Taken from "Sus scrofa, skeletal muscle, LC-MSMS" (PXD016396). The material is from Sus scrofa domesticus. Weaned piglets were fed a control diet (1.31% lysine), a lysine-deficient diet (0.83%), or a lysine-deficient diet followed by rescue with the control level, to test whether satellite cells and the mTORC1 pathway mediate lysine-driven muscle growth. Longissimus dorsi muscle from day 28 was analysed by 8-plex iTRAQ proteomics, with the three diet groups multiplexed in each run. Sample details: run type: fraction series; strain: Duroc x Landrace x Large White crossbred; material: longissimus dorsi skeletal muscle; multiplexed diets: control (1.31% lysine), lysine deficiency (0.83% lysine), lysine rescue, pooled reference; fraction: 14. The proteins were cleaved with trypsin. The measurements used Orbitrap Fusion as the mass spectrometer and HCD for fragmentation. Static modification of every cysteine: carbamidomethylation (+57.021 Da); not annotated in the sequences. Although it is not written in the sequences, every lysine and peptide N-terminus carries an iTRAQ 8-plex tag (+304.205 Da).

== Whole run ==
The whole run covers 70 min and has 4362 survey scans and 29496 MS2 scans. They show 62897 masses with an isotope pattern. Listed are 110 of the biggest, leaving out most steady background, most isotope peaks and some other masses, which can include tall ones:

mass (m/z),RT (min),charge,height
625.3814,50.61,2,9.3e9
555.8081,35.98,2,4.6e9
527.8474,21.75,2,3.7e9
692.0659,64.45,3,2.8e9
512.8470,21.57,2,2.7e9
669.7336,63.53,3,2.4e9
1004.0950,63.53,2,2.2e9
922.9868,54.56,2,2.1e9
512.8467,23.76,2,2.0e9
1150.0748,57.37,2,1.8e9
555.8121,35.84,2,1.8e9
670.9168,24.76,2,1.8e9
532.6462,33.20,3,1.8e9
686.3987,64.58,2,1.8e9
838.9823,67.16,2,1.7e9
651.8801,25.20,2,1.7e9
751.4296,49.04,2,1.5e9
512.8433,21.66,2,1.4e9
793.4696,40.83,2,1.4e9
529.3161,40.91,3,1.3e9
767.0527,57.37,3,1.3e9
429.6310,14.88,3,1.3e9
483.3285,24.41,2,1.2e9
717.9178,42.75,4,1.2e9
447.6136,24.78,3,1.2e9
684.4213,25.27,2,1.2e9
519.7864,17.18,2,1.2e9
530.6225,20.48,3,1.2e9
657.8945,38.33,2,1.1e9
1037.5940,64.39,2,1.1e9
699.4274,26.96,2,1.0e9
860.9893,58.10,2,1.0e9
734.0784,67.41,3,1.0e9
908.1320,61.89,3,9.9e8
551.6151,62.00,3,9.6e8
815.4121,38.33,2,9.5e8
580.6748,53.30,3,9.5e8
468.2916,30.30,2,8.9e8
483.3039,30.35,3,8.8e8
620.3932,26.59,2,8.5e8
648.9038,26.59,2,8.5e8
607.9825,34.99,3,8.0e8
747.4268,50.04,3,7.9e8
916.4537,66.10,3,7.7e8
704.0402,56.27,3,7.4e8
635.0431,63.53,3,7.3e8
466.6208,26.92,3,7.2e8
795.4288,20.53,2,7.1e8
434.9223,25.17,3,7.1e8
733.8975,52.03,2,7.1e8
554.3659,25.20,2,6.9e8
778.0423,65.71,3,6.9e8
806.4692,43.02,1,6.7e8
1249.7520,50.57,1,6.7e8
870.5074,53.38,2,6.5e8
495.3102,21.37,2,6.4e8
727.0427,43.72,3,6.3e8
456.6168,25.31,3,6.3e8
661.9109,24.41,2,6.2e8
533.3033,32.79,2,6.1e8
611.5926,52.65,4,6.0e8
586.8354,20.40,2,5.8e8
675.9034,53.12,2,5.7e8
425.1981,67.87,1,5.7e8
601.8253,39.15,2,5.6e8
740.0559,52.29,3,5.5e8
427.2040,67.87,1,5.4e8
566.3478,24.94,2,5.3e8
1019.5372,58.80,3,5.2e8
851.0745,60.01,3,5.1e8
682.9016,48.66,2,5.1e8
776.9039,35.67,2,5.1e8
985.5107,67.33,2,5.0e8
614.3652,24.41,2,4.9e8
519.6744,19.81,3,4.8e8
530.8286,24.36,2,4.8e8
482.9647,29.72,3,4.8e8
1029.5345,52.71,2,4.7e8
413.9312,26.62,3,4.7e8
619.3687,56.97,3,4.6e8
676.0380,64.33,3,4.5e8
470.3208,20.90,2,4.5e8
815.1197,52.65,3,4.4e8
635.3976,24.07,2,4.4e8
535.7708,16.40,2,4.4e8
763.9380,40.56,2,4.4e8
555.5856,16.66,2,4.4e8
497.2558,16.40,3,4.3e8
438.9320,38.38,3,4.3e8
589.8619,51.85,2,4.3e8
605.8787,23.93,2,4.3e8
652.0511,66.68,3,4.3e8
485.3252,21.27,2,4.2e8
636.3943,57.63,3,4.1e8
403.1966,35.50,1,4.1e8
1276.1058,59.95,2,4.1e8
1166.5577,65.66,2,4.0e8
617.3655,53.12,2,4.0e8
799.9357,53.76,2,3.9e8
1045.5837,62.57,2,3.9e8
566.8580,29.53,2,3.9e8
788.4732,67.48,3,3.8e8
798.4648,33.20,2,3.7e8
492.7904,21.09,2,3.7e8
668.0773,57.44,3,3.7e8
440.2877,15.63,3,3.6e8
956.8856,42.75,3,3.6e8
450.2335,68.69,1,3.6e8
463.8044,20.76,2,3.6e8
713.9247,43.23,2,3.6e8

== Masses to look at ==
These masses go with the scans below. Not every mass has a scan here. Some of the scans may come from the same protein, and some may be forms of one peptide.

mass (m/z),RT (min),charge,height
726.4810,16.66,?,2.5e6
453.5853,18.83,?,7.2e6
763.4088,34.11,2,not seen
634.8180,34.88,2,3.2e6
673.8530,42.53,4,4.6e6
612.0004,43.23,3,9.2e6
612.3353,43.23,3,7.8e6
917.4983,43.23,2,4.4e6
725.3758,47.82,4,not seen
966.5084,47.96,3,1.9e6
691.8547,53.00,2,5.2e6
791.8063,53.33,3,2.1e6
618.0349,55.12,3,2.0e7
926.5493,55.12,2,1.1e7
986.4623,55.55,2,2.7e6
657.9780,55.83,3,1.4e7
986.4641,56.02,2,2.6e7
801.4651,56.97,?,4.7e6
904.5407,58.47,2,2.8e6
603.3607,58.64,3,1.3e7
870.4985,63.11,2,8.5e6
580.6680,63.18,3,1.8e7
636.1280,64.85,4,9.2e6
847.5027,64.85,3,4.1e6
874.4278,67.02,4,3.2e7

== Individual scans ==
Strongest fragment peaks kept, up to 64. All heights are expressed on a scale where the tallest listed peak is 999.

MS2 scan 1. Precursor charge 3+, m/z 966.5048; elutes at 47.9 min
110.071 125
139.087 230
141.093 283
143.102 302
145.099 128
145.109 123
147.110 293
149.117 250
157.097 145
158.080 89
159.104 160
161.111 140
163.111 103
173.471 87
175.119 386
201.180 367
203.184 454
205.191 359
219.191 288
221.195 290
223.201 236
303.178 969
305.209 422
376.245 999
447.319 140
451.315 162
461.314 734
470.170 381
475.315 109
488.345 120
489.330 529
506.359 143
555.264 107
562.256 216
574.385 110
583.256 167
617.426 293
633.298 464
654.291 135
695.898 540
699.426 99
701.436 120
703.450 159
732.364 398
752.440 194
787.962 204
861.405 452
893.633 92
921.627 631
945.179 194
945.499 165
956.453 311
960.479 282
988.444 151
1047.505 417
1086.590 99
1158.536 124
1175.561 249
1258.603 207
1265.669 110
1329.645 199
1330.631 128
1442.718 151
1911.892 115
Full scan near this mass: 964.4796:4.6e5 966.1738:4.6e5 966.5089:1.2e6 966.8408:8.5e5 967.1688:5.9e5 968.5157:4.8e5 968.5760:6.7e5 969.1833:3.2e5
Explained peaks:
mz,ion
175.119,y1
303.178,y3
376.245,b1
461.314,b3^2
470.170,int(PPCD)
489.330,b2
562.256,y6
583.256,int(PPCDL)
633.298,y7
654.291,int(PPCDLA)
695.898,b7^2
732.364,y8
752.440,b8^2
787.962,b9^2
861.405,y9
893.633,a3
921.627,b3
960.479,y10
988.444,y19^2
1047.505,y11
1158.536,y12-NH3
1175.561,y12
1258.603,y13-CH4SO
1329.645,y14-CH4SO
1442.718,y15-CH4SO
1911.892,y19-CH4SO
ID: ALKPPCDLAM(+15.99)QSVEVAGSDGAR picked at isotope +1
Estimated probability: 99%
Protein: Long-chain-fatty-acid--CoA ligase (ACSL1, A0A0B8S0C6)

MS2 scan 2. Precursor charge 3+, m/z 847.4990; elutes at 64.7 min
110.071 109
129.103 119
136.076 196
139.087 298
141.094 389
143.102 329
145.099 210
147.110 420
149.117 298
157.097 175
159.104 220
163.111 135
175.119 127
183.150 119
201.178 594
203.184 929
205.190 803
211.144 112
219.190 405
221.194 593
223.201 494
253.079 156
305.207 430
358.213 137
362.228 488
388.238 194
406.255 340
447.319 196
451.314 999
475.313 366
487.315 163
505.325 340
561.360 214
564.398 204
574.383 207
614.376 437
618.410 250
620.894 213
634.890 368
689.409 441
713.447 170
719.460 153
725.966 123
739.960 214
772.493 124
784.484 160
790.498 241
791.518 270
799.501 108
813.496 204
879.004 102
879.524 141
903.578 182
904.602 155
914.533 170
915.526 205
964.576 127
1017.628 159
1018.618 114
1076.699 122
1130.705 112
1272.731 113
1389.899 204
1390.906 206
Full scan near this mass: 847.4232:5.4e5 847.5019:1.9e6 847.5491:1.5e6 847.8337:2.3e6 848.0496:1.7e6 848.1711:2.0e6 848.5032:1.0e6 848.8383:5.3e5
Explained peaks:
mz,ion
136.076,imm. Y
358.213,int(FPL)
362.228,b1
447.319,a2
451.314,y1
475.313,b2
561.360,b5^2
574.383,b3
614.376,y2
634.890,b6^2
689.409,b4
713.447,y3
739.960,b8^2
784.484,y4
813.496,b9^2
879.004,b10^2
914.533,b11^2
915.526,y5
1272.731,y8
ID: GLVDKFPLFMAVYK
Estimated probability: 99%
Protein: Glycerol-3-phosphate dehydrogenase [NAD(+)] (GPD1, A0A8D0QB15)

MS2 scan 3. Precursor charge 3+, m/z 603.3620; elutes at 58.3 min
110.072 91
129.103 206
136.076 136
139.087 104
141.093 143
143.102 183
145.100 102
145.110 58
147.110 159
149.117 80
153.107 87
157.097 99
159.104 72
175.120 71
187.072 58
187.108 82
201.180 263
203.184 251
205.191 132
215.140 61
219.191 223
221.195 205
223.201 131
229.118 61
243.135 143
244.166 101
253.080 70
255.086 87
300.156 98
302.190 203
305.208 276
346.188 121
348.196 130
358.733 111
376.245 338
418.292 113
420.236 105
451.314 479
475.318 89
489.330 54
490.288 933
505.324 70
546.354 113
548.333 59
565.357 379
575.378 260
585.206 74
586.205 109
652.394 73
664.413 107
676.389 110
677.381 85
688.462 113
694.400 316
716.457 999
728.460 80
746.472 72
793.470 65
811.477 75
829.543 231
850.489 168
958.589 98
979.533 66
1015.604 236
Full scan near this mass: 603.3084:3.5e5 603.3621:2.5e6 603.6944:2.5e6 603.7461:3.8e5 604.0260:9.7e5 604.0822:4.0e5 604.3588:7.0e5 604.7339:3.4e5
Explained peaks:
mz,ion
129.103,int(GV-CO)
157.097,int(GV)
187.072,int(EG)
215.140,int(LE-CO)
229.118,int(VE)
243.135,int(LE)
300.156,int(LEG)
376.245,b1
451.314,y1
490.288,b2
548.333,y2-NH3
565.357,y2
575.378,a3
676.389,y3-H2O
677.381,y3-NH3
688.462,a4
694.400,y3
716.457,b4
793.470,y4
829.543,b5
850.489,y5
958.589,b6
979.533,y6
1015.604,b7
ID: ANLLLEGVENK
Estimated probability: 99%
Protein: Long-chain-fatty-acid--CoA ligase (ACSL1, A0A0B8S0C6)

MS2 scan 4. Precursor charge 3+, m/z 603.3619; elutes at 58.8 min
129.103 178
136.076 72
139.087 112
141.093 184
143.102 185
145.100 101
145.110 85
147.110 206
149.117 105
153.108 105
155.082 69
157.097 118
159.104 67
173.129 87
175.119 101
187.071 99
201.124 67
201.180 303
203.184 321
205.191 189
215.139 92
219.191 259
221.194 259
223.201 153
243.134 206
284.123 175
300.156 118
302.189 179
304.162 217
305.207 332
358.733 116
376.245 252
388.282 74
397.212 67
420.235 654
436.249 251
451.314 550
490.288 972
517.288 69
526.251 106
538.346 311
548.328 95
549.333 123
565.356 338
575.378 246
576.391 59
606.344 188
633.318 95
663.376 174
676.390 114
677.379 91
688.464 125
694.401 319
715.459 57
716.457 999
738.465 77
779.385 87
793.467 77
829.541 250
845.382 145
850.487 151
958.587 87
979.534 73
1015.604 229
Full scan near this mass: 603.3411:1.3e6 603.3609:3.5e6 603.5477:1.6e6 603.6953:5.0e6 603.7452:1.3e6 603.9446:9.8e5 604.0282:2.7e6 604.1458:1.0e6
The same precursor as scan 3 and at about the same time. The peaks in common include that scan's b6, b7, y1, y2, y3, y4, y5 and y6.
Explained peaks:
mz,ion
300.156,int(LEG)
376.245,b1
451.314,y1
490.288,b2
548.328,y2-NH3
565.356,y2
575.378,a3
676.390,y3-H2O
677.379,y3-NH3
688.464,a4
694.401,y3
716.457,b4
793.467,y4
829.541,b5
850.487,y5
958.587,b6
979.534,y6
1015.604,b7
ID: ANLLLEGVENK
Estimated probability: 99%
Protein: Long-chain-fatty-acid--CoA ligase (ACSL1, A0A0B8S0C6)

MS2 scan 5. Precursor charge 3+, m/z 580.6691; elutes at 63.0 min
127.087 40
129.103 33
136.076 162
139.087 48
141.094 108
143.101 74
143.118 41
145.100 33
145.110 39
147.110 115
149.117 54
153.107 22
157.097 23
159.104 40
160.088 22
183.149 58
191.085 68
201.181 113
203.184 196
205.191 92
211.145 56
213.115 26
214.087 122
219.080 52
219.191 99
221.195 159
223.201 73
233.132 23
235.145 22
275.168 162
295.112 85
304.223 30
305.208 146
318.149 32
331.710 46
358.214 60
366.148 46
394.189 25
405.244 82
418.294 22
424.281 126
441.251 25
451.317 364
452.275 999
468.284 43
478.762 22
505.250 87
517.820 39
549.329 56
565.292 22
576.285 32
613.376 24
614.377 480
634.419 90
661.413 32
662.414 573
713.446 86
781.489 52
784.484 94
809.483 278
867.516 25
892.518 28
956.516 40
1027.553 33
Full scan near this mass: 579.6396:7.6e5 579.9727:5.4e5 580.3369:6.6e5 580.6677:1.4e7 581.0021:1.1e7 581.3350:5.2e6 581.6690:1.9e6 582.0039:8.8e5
Against scan 2, this peptide measures about 800.49 Da lighter. Recurring here: scan 2's y1, y2, y3 and y4.
Explained peaks:
mz,ion
136.076,imm. Y
183.149,int(PL-CO)
191.085,int(M(+15.99)A-CO)
211.145,int(PL)
219.080,int(M(+15.99)A)
295.112,int(FM(+15.99))
318.149,int(M(+15.99)AV)
366.148,int(FM(+15.99)A)
424.281,a1
451.317,y1
452.275,b1
549.329,b2
576.285,int(PLFM(+15.99)A)
614.377,y2
634.419,a3
662.414,b3
713.446,y3
781.489,a4
784.484,y4
809.483,b4
867.516,y5-CH4SO
892.518,b5-CH4SO
956.516,b5
1027.553,b6
ID: FPLFM(+15.99)AVYK
Estimated probability: 99%
Protein: Glycerol-3-phosphate dehydrogenase [NAD(+)] (GPD1, A0A8D0QB15)

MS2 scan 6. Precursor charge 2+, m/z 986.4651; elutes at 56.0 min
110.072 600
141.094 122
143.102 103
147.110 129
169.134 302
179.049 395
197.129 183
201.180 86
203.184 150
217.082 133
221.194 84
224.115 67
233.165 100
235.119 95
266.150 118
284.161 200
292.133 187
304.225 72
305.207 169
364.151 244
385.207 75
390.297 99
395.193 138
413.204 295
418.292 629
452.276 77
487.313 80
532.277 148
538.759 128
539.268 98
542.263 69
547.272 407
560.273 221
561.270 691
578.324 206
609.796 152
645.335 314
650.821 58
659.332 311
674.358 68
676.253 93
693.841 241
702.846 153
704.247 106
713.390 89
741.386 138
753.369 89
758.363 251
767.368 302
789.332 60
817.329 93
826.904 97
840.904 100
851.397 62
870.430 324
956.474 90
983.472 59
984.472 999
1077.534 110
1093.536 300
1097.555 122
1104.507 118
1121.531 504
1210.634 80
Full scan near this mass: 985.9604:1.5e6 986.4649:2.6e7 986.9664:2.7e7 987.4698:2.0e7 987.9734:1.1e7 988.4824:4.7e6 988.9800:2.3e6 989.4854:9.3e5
Explained peaks:
mz,ion
110.072,imm. H
169.134,int(PV-CO)
179.049,y1
197.129,int(PV)
217.082,int(SE)
235.119,int(HP)
266.150,int(PVS-H2O)
284.161,int(PVS)
292.133,y2
364.151,int(SEF)
390.297,a1
413.204,int(PVSE)
418.292,b1
560.273,int(PVSEF)
561.270,b6^2
578.324,b2
609.796,b7^2
650.821,b8-NH3^2
659.332,b8^2
693.841,b9-H2O^2
702.846,b9^2
713.390,a3
741.386,b3
758.363,b10-H2O^2
767.368,b10^2
840.904,b11^2
851.397,y7
870.430,b4
956.474,a5
984.472,b5
1093.536,a6
1104.507,b6-NH3
1121.531,b6
ID: ICYENHPVSEFIC
Estimated probability: 99%
Protein: Glycerol-3-phosphate dehydrogenase [NAD(+)] (GPD1, A0A8D0QB15)

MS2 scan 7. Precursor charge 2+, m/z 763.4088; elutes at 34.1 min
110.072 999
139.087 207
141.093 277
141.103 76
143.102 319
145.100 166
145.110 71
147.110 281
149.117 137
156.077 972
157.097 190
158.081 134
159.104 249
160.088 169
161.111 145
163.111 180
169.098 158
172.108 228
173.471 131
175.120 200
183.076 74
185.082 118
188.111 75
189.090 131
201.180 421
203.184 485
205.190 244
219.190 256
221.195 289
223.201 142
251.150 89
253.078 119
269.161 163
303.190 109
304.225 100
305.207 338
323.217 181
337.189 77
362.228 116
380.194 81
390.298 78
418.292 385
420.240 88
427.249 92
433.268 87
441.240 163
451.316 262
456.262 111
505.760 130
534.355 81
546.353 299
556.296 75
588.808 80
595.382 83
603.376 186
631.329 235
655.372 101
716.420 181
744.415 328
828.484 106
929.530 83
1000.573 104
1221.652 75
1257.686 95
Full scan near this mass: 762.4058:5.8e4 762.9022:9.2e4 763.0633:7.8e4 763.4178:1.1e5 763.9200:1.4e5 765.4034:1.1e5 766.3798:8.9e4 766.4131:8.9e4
Explained peaks:
mz,ion
110.072,imm. H
156.077,y1
251.150,y2-H2O
269.161,y2
380.194,y3-H2O
390.298,a1
418.292,b1
546.353,b2
603.376,b3
828.484,b5
929.530,b6
1000.573,b7
1257.686,b9
ID: LQGPQTAQELH
Estimated probability: 99%
Protein: Glycerol-3-phosphate dehydrogenase [NAD(+)] (GPD1, A0A8D0QB15)

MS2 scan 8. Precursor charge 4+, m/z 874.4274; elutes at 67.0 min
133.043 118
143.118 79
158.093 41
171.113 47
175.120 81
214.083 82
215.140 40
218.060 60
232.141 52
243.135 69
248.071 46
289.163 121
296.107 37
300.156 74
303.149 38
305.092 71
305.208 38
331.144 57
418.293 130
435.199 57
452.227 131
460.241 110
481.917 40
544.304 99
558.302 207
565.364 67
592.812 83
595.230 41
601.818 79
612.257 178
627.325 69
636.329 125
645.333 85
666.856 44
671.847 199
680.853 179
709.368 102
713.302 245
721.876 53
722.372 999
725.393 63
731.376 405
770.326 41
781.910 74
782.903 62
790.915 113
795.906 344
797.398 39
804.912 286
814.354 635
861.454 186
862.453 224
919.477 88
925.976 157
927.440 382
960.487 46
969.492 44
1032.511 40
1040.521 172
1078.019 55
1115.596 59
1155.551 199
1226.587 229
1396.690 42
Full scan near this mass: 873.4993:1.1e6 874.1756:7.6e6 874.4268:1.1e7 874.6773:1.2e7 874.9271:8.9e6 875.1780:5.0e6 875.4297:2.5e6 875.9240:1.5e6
Explained peaks:
mz,ion
133.043,imm. C(cam)
143.118,int(GI-CO)
158.093,y1-NH3
171.113,int(GI)
175.120,y1
215.140,int(IT)
218.060,int(CG)
232.141,y2
243.135,int(LE)
248.071,int(SC)
289.163,y3
300.156,int(IAD)
305.092,int(SCG)
331.144,int(CGI)
418.293,b1
435.199,y4-NH3
452.227,y4
460.241,b5^2
558.302,b7^2
565.364,b2
592.812,b8-H2O^2
595.230,y5-NH3
601.818,b8^2
612.257,y5
636.329,b9-H2O^2
645.333,b9^2
671.847,b10-H2O^2
680.853,b10^2
713.302,y6
722.372,b11-H2O^2
725.393,b3
731.376,b11^2
795.906,b12-H2O^2
804.912,b12^2
814.354,y7
861.454,b13^2
862.453,b4
919.477,b5
925.976,b14^2
927.440,y8
960.487,b15-H2O^2
969.492,b15^2
1040.521,y9
1078.019,b17^2
1115.596,b7
1155.551,y10
1226.587,y11
1396.690,y13
ID: LFCHGPVSSATFLESCGIADLITTCYGGR picked at isotope +1
Estimated probability: 99%
Protein: Glycerol-3-phosphate dehydrogenase [NAD(+)] (GPD1, A0A8D0QB15)

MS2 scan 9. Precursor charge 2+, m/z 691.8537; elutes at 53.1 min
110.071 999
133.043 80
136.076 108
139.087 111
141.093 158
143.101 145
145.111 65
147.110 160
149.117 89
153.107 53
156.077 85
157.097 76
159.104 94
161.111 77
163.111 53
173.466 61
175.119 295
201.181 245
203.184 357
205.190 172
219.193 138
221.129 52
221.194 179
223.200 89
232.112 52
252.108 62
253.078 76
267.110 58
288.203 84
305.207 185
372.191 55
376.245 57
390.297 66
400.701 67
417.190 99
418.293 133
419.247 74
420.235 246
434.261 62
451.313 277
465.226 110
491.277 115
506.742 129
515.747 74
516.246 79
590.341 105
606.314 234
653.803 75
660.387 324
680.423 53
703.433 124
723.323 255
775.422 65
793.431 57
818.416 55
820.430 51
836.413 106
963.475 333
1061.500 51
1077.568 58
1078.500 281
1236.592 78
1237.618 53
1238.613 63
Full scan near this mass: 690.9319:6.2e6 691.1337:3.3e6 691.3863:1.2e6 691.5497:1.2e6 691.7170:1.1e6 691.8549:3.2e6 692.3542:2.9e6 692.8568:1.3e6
Explained peaks:
mz,ion
133.043,imm. C(cam)
175.119,y1
417.190,y3-NH3
420.235,b1
660.387,y5
723.323,b4
836.413,b5
963.475,y8
ID: DGMDILCVR
Estimated probability: 98%
Protein: Pyruvate dehydrogenase E1 component subunit alpha, somatic form, mitochondrial (PDHA1, P29804)

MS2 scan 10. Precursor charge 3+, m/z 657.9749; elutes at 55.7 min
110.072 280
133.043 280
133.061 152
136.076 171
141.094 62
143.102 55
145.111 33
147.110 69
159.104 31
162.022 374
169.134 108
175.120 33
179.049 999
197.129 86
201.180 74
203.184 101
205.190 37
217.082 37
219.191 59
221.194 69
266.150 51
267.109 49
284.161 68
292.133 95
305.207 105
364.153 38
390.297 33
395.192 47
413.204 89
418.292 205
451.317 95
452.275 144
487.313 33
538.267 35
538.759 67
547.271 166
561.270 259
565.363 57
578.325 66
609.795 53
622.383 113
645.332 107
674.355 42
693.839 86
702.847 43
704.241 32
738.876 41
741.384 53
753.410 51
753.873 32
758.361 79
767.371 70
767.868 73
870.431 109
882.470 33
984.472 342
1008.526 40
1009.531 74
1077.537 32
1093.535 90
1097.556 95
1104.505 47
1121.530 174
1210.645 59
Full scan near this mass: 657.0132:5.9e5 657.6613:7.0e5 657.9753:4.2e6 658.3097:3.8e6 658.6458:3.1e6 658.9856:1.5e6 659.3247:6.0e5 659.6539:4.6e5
Same neutral mass as scan 6, in a different charge state and at about the same time. Shared peaks include scan 6's b5, b6, b6^2, b7^2, b9^2, b10^2, y1 and y2.
Explained peaks:
mz,ion
110.072,imm. H
133.043,imm. C(cam)
136.076,imm. Y
169.134,int(PV-CO)
179.049,y1
197.129,int(PV)
217.082,int(SE)
266.150,int(PVS-H2O)
284.161,int(PVS)
292.133,y2
390.297,a1
413.204,int(PVSE)
418.292,b1
561.270,b6^2
578.325,b2
609.795,b7^2
693.839,b9-H2O^2
702.847,b9^2
741.384,b3
758.361,b10-H2O^2
767.371,b10^2
767.868,b10^2 13C
870.431,b4
984.472,b5
1093.535,a6
1104.505,b6-NH3
1121.530,b6
ID: ICYENHPVSEFIC
Estimated probability: 99%
Protein: Glycerol-3-phosphate dehydrogenase [NAD(+)] (GPD1, A0A8D0QB15)

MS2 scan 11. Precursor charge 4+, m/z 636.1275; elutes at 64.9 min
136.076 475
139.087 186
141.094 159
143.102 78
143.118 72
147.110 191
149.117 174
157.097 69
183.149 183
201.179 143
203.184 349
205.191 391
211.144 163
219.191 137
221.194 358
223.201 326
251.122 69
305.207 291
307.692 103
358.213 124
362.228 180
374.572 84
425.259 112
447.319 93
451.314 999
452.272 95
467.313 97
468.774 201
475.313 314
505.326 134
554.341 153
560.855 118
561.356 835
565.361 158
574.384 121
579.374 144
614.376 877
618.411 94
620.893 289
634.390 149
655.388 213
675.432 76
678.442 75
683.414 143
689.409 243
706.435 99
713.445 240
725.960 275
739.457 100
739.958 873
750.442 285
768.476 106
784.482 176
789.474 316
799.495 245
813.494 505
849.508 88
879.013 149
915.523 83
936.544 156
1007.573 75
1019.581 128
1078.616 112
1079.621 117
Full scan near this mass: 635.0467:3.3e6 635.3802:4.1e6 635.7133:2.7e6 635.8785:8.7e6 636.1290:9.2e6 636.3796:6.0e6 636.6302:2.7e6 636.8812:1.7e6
Explained peaks:
mz,ion
136.076,imm. Y
183.149,int(PL-CO)
211.144,int(PL)
307.692,y2^2
362.228,b1
447.319,a2
451.314,y1
475.313,b2
561.356,b5^2
574.384,b3
614.376,y2
683.414,b7^2
689.409,b4
713.445,y3
739.958,b8^2
784.482,y4
813.494,b9^2
879.013,b10^2
915.523,y5
ID: GLVDKFPLFMAVYK picked at isotope +1
Estimated probability: 99%
Protein: Glycerol-3-phosphate dehydrogenase [NAD(+)] (GPD1, A0A8D0QB15)

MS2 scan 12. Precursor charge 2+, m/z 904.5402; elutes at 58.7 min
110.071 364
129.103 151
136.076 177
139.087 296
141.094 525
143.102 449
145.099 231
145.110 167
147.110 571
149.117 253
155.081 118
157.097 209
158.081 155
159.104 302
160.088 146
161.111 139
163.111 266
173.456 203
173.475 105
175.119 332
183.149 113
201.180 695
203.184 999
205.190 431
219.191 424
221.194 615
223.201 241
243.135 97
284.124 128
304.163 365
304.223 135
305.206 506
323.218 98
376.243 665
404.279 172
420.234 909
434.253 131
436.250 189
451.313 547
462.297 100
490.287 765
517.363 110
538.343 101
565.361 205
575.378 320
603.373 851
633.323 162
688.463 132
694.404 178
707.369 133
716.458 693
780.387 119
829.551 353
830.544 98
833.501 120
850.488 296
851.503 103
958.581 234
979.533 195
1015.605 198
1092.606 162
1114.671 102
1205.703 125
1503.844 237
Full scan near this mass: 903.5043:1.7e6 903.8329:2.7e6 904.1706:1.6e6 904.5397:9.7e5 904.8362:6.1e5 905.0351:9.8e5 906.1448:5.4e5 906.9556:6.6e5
The same neutral mass as scan 3, in a different charge state and at about the same time. The peaks in common include that scan's b5, b6, b7, y1, y2, y3, y5 and y6.
Explained peaks:
mz,ion
376.243,b1
451.313,y1
462.297,a2
490.287,b2
565.361,y2
575.378,a3
603.373,b3
688.463,a4
694.404,y3
716.458,b4
829.551,b5
850.488,y5
958.581,b6
979.533,y6
1015.605,b7
1092.606,y7
1114.671,b8
1205.703,y8
ID: ANLLLEGVENK
Estimated probability: 99%
Protein: Long-chain-fatty-acid--CoA ligase (ACSL1, A0A0B8S0C6)

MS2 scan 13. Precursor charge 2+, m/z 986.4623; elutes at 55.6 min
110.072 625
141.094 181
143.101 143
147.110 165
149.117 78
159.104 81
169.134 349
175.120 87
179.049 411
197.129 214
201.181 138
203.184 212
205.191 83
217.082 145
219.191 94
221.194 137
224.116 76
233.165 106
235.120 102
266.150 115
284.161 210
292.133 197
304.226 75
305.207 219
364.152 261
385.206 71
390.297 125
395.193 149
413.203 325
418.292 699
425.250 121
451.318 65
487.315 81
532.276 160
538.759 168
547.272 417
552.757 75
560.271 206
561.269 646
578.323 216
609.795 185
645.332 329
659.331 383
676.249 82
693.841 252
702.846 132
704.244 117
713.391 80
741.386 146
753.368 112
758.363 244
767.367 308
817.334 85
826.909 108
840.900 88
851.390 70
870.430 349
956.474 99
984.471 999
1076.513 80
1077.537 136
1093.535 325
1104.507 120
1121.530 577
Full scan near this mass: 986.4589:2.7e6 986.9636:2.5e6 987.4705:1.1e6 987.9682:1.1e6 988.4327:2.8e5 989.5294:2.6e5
The same precursor as scan 6 and at about the same time. Shared peaks include scan 6's b7^2, b8^2, b9^2, b10^2, b11^2, y1, y2 and y7.
Explained peaks:
mz,ion
110.072,imm. H
169.134,int(PV-CO)
179.049,y1
197.129,int(PV)
217.082,int(SE)
235.120,int(HP)
266.150,int(PVS-H2O)
284.161,int(PVS)
292.133,y2
364.152,int(SEF)
390.297,a1
413.203,int(PVSE)
418.292,b1
552.757,b6-NH3^2
560.271,int(PVSEF)
561.269,b6^2
578.323,b2
609.795,b7^2
659.331,b8^2
693.841,b9-H2O^2
702.846,b9^2
713.391,a3
741.386,b3
758.363,b10-H2O^2
767.367,b10^2
840.900,b11^2
851.390,y7
870.430,b4
956.474,a5
984.471,b5
1093.535,a6
1104.507,b6-NH3
1121.530,b6
ID: ICYENHPVSEFIC
Estimated probability: 99%
Protein: Glycerol-3-phosphate dehydrogenase [NAD(+)] (GPD1, A0A8D0QB15)

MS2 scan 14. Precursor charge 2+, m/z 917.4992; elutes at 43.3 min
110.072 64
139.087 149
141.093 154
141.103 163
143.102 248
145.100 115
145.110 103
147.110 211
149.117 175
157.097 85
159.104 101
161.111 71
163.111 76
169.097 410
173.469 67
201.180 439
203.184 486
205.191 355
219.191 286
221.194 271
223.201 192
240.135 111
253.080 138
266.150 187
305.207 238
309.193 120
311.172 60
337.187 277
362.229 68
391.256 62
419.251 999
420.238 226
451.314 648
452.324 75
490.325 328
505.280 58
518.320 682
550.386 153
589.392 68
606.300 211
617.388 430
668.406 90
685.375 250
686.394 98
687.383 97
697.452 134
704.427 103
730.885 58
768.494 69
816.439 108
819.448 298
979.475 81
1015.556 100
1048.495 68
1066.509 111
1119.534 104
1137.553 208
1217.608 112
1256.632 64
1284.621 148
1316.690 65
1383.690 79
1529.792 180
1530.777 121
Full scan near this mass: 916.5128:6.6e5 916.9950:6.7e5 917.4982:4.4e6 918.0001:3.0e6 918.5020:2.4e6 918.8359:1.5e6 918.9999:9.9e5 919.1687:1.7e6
Explained peaks:
mz,ion
391.256,a1
419.251,b1
451.314,y1
490.325,a2
518.320,b2
550.386,y2
589.392,a3
617.388,b3
697.452,y3
704.427,b4
768.494,y4
819.448,b5
979.475,b6
1015.556,y6
1048.495,b7-H2O
1066.509,b7
1119.534,b8-H2O
1137.553,b8
1217.608,y8
1284.621,b9
1316.690,y9
1383.690,b10
ID: NVVSDCSAFVK
Estimated probability: 99%
Protein: Long-chain-fatty-acid--CoA ligase (ACSL1, A0A0B8S0C6)

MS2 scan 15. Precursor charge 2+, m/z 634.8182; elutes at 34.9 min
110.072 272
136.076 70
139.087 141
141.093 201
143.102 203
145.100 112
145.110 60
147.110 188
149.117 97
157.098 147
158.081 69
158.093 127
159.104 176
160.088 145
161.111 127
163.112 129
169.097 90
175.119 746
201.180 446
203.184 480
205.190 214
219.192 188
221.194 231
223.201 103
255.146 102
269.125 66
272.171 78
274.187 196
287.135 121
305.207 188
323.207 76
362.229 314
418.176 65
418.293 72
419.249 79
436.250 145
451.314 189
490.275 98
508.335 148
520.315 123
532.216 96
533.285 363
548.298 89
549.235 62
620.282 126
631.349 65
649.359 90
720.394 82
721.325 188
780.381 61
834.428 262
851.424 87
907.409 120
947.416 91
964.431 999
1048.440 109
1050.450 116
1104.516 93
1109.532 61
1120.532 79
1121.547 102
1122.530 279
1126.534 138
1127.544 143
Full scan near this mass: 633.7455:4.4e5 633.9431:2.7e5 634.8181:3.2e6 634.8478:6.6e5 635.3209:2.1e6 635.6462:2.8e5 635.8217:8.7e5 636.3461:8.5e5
Explained peaks:
mz,ion
158.093,y1-NH3
175.119,y1
287.135,y2-NH3
362.229,b1
418.176,y3-NH3
520.315,a2
532.216,y4-NH3
549.235,y4
620.282,y5
631.349,b3-H2O
649.359,b3
720.394,b4
721.325,y6
834.428,b5
907.409,y7
ID: GWTANMER
Estimated probability: 99%
Protein: Heat shock protein HSP 90-alpha (HSP90AA1, O02705)

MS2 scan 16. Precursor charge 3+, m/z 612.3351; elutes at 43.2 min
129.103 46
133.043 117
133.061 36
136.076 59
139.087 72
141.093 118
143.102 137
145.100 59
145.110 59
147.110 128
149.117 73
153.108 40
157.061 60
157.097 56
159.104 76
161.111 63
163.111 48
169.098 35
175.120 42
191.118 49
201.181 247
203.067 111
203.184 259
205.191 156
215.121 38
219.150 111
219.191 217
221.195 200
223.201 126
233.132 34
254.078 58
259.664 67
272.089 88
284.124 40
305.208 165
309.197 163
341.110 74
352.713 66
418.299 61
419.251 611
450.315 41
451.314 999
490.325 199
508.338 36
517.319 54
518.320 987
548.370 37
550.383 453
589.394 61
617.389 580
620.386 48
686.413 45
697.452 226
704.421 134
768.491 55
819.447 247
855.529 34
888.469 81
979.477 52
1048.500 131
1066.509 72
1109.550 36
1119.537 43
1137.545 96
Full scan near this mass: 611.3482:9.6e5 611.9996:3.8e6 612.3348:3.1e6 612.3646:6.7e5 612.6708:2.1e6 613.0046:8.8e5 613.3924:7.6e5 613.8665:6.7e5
Explained peaks:
mz,ion
133.043,imm. C(cam)
203.067,int(SD)
419.251,b1
451.314,y1
490.325,a2
518.320,b2
550.383,y2
589.394,a3
617.389,b3
686.413,b4-H2O
697.452,y3
704.421,b4
768.491,y4
819.447,b5
979.477,b6
1048.500,b7-H2O
1066.509,b7
1109.550,a8
1119.537,b8-H2O
1137.545,b8
ID: NVVSDCSAFVK picked at isotope +1
Estimated probability: 99%
Protein: Long-chain-fatty-acid--CoA ligase (ACSL1, A0A0B8S0C6)

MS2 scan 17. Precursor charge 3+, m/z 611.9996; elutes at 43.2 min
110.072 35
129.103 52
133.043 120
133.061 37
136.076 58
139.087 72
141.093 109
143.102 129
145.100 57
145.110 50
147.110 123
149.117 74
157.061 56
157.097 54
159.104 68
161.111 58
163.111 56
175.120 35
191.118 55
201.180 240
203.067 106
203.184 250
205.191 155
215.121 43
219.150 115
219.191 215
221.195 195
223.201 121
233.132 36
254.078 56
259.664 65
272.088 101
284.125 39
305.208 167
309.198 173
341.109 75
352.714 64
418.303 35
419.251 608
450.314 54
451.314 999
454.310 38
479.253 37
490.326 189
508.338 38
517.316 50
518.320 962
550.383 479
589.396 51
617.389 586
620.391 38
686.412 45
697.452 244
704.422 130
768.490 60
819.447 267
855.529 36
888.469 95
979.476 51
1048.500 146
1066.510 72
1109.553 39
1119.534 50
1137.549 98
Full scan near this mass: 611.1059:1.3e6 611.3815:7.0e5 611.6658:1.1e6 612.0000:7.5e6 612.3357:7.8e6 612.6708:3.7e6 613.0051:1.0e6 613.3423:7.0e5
Same neutral mass as scan 14, in a different charge state and at about the same time. Recurring here: that scan's b5, b6, b7, b8, y1, y2, y3 and y4.
Explained peaks:
mz,ion
133.043,imm. C(cam)
203.067,int(SD)
419.251,b1
451.314,y1
490.326,a2
518.320,b2
550.383,y2
589.396,a3
617.389,b3
686.412,b4-H2O
697.452,y3
704.422,b4
768.490,y4
819.447,b5
855.529,y5
979.476,b6
1048.500,b7-H2O
1066.510,b7
1109.553,a8
1119.534,b8-H2O
1137.549,b8
ID: NVVSDCSAFVK
Estimated probability: 99%
Protein: Long-chain-fatty-acid--CoA ligase (ACSL1, A0A0B8S0C6)

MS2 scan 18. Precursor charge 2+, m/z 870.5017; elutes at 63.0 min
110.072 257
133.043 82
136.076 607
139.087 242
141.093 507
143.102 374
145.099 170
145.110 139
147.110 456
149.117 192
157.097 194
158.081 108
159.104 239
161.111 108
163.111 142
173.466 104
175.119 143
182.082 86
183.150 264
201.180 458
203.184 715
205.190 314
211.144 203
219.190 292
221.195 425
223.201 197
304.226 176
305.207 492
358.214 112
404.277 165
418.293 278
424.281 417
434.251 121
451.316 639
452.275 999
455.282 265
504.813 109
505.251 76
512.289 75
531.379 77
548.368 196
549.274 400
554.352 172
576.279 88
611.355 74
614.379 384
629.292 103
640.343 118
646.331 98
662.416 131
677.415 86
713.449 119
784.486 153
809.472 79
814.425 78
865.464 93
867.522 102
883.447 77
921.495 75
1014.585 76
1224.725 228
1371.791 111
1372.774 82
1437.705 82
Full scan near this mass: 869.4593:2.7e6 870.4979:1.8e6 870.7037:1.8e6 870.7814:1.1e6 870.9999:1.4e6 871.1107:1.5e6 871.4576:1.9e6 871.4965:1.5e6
Same neutral mass as scan 5, at another charge and at about the same time. Shared peaks include that scan's b1, b3, b4, y1, y2, y3 and y4.
Explained peaks:
mz,ion
136.076,imm. Y
424.281,a1
451.316,y1
452.275,b1
576.279,int(PLFM(+15.99)A)
614.379,y2
662.416,b3
713.449,y3
784.486,y4
809.472,b4
867.522,y5-CH4SO
1014.585,y6-CH4SO
1224.725,y8-CH4SO
ID: FPLFM(+15.99)AVYK
Estimated probability: 99%
Protein: Glycerol-3-phosphate dehydrogenase [NAD(+)] (GPD1, A0A8D0QB15)

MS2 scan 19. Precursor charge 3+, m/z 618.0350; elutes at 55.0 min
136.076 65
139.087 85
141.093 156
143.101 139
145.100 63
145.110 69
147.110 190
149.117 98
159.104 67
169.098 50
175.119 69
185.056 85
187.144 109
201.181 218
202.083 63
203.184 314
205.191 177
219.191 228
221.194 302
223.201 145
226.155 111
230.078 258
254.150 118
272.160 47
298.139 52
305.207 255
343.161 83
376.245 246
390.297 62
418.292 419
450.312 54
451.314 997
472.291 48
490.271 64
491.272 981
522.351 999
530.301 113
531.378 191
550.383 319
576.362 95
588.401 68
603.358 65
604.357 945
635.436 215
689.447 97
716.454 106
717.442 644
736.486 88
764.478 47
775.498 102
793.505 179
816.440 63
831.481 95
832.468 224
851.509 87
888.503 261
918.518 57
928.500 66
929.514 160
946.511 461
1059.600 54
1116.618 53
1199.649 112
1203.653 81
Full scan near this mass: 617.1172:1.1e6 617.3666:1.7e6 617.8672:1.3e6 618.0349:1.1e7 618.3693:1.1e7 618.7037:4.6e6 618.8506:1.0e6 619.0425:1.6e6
Explained peaks:
mz,ion
202.083,int(N(+0.98)N-CO)
230.078,int(N(+0.98)N)
254.150,int(LGT-H2O)
272.160,int(LGT)
343.161,int(IN(+0.98)N)
376.245,b1
451.314,y1
491.272,b2
522.351,y2
576.362,a3
604.357,b3
635.436,y3
689.447,a4
717.442,b4
736.486,y4
775.498,y5-H2O
793.505,y5
832.468,b5
918.518,a6
928.500,b6-H2O
946.511,b6
1059.600,b7
1116.618,b8
1199.649,b9-H2O
ID: ADLIN(+0.98)NLGTIAK
Estimated probability: 75%
Competing matches: ADLINN(+0.98)LGTIAK - 25%
The doubt is over which residue is modified.
Protein: Heat shock protein HSP 90-alpha (HSP90AA1, O02705)

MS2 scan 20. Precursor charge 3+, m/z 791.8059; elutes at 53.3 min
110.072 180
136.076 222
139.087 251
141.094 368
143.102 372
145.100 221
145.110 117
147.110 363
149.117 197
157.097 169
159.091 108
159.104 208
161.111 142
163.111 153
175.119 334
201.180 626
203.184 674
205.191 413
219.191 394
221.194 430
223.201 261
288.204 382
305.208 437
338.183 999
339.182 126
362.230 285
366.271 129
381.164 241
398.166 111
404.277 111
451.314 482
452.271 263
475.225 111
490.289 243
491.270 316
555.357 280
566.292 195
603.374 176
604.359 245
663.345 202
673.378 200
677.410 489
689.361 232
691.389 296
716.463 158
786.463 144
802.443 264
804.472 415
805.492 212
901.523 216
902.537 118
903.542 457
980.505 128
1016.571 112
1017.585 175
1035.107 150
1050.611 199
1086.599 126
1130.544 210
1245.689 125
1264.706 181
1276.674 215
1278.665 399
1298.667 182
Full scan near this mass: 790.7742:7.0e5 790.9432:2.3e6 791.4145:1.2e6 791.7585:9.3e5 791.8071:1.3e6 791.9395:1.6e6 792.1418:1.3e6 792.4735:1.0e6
Explained peaks:
mz,ion
362.230,b1
451.314,y1
491.270,b2
555.357,y4^2
604.359,b3
673.378,b4-H2O
677.410,y3
691.389,b4
786.463,b5-H2O
804.472,b5
903.542,b6
1050.611,b7
1264.706,b9
ID: GELSLVFVDKPEK
Estimated probability: 99%
Protein: Long-chain-fatty-acid--CoA ligase (ACSL1, A0A0B8S0C6)

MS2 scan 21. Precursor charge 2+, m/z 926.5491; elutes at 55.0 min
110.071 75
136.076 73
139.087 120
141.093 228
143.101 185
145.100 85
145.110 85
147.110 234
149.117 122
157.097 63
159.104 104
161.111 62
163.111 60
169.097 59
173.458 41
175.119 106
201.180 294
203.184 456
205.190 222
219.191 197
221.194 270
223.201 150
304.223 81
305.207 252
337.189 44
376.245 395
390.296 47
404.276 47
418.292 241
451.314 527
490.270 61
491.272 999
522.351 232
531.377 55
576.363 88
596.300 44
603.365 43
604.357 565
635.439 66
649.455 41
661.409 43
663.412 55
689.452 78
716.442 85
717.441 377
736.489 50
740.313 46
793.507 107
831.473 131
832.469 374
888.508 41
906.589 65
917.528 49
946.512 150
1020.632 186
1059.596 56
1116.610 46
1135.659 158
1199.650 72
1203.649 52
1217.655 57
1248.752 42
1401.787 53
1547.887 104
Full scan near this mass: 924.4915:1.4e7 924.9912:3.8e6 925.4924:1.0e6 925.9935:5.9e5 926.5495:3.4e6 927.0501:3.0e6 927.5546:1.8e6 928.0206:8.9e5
Explained peaks:
mz,ion
376.245,b1
451.314,y1
491.272,b2
522.351,y2
576.363,a3
604.357,b3
635.439,y3
689.452,a4
717.441,b4
736.489,y4
793.507,y5
832.469,b5
906.589,y6
946.512,b6
1020.632,y7
1059.596,b7
1116.610,b8
1135.659,y8
1199.650,b9-H2O
1217.655,b9
1248.752,y9
1401.787,b11
ID: ADLIN(+0.98)NLGTIAK
Estimated probability: 99%
Protein: Heat shock protein HSP 90-alpha (HSP90AA1, O02705)

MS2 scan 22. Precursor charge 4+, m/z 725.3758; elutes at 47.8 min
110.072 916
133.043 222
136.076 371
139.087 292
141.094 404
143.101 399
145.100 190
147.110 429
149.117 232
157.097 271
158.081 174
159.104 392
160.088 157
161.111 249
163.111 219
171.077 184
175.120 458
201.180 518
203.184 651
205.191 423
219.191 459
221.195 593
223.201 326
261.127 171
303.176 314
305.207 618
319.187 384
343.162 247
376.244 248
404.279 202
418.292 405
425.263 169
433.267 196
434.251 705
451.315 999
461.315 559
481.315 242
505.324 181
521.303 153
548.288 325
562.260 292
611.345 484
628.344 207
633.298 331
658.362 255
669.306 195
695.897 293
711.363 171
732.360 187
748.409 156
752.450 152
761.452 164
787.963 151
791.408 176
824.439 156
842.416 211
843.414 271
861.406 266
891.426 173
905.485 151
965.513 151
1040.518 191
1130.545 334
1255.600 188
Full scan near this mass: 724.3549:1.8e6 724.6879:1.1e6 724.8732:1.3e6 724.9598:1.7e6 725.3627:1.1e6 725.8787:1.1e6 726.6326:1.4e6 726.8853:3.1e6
Explained peaks:
mz,ion
133.043,imm. C(cam)
175.120,y1
303.176,y3
376.244,b1
461.315,b3^2
562.260,y6
633.298,y7
695.897,b7^2
732.360,y8
752.450,b8^2
787.963,b9^2
861.406,y9
ID: ALKPPCDLAM(+15.99)Q(+0.98)SVEVAGSDGAR picked at isotope +1
Estimated probability: 55%
Competing matches: ALKPPCDLAM(+15.99)QSVEVAGSDGAR picked at isotope +2 - 35%
The extra dalton could be deamidation or an isotope peak.
Protein: Long-chain-fatty-acid--CoA ligase (ACSL1, A0A0B8S0C6)

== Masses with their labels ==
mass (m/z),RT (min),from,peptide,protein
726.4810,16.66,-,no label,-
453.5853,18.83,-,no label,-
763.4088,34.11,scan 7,LQGPQTAQELH,GPD1
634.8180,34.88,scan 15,GWTANMER,HSP90AA1
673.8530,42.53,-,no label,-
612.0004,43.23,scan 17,NVVSDCSAFVK,ACSL1
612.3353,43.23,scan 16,NVVSDCSAFVK picked at isotope +1,ACSL1
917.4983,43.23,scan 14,NVVSDCSAFVK,ACSL1
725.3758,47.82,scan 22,ALKPPCDLAM(+15.99)Q(+0.98)SVEVAGSDGAR picked at isotope +1 (uncertain),ACSL1
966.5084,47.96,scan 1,ALKPPCDLAM(+15.99)QSVEVAGSDGAR picked at isotope +1,ACSL1
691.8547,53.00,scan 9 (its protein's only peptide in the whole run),DGMDILCVR,PDHA1 (rests on one peptide)
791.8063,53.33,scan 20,GELSLVFVDKPEK,ACSL1
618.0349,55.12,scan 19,ADLIN(+0.98)NLGTIAK (site uncertain),HSP90AA1
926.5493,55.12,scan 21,ADLIN(+0.98)NLGTIAK,HSP90AA1
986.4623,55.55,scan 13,ICYENHPVSEFIC,GPD1
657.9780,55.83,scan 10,ICYENHPVSEFIC,GPD1
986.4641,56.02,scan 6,ICYENHPVSEFIC,GPD1
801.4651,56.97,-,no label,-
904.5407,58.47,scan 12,ANLLLEGVENK,ACSL1
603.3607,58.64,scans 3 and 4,ANLLLEGVENK,ACSL1
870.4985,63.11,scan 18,FPLFM(+15.99)AVYK,GPD1
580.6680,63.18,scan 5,FPLFM(+15.99)AVYK,GPD1
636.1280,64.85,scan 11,GLVDKFPLFMAVYK picked at isotope +1,GPD1
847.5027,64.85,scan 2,GLVDKFPLFMAVYK,GPD1
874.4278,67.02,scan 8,LFCHGPVSSATFLESCGIADLITTCYGGR picked at isotope +1,GPD1

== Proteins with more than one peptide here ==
- Scans 1, 3, 4, 12, 14, 16, 17, 20 and 22: 4 peptides of Long-chain-fatty-acid--CoA ligase (ACSL1, A0A0B8S0C6). These scans cover residues 51-72, 194-217 and 293-303 of its 699 residues.
- Scans 2, 5, 6, 7, 8, 10, 11, 13 and 18: 5 peptides of Glycerol-3-phosphate dehydrogenase [NAD(+)] (GPD1, A0A8D0QB15). These scans cover residues 296-324, 352-362 and 369-395 of its 404 residues.
- Scans 15, 19 and 21: 2 peptides of Heat shock protein HSP 90-alpha (HSP90AA1, O02705). These scans cover residues 101-112 and 606-613 of its 733 residues.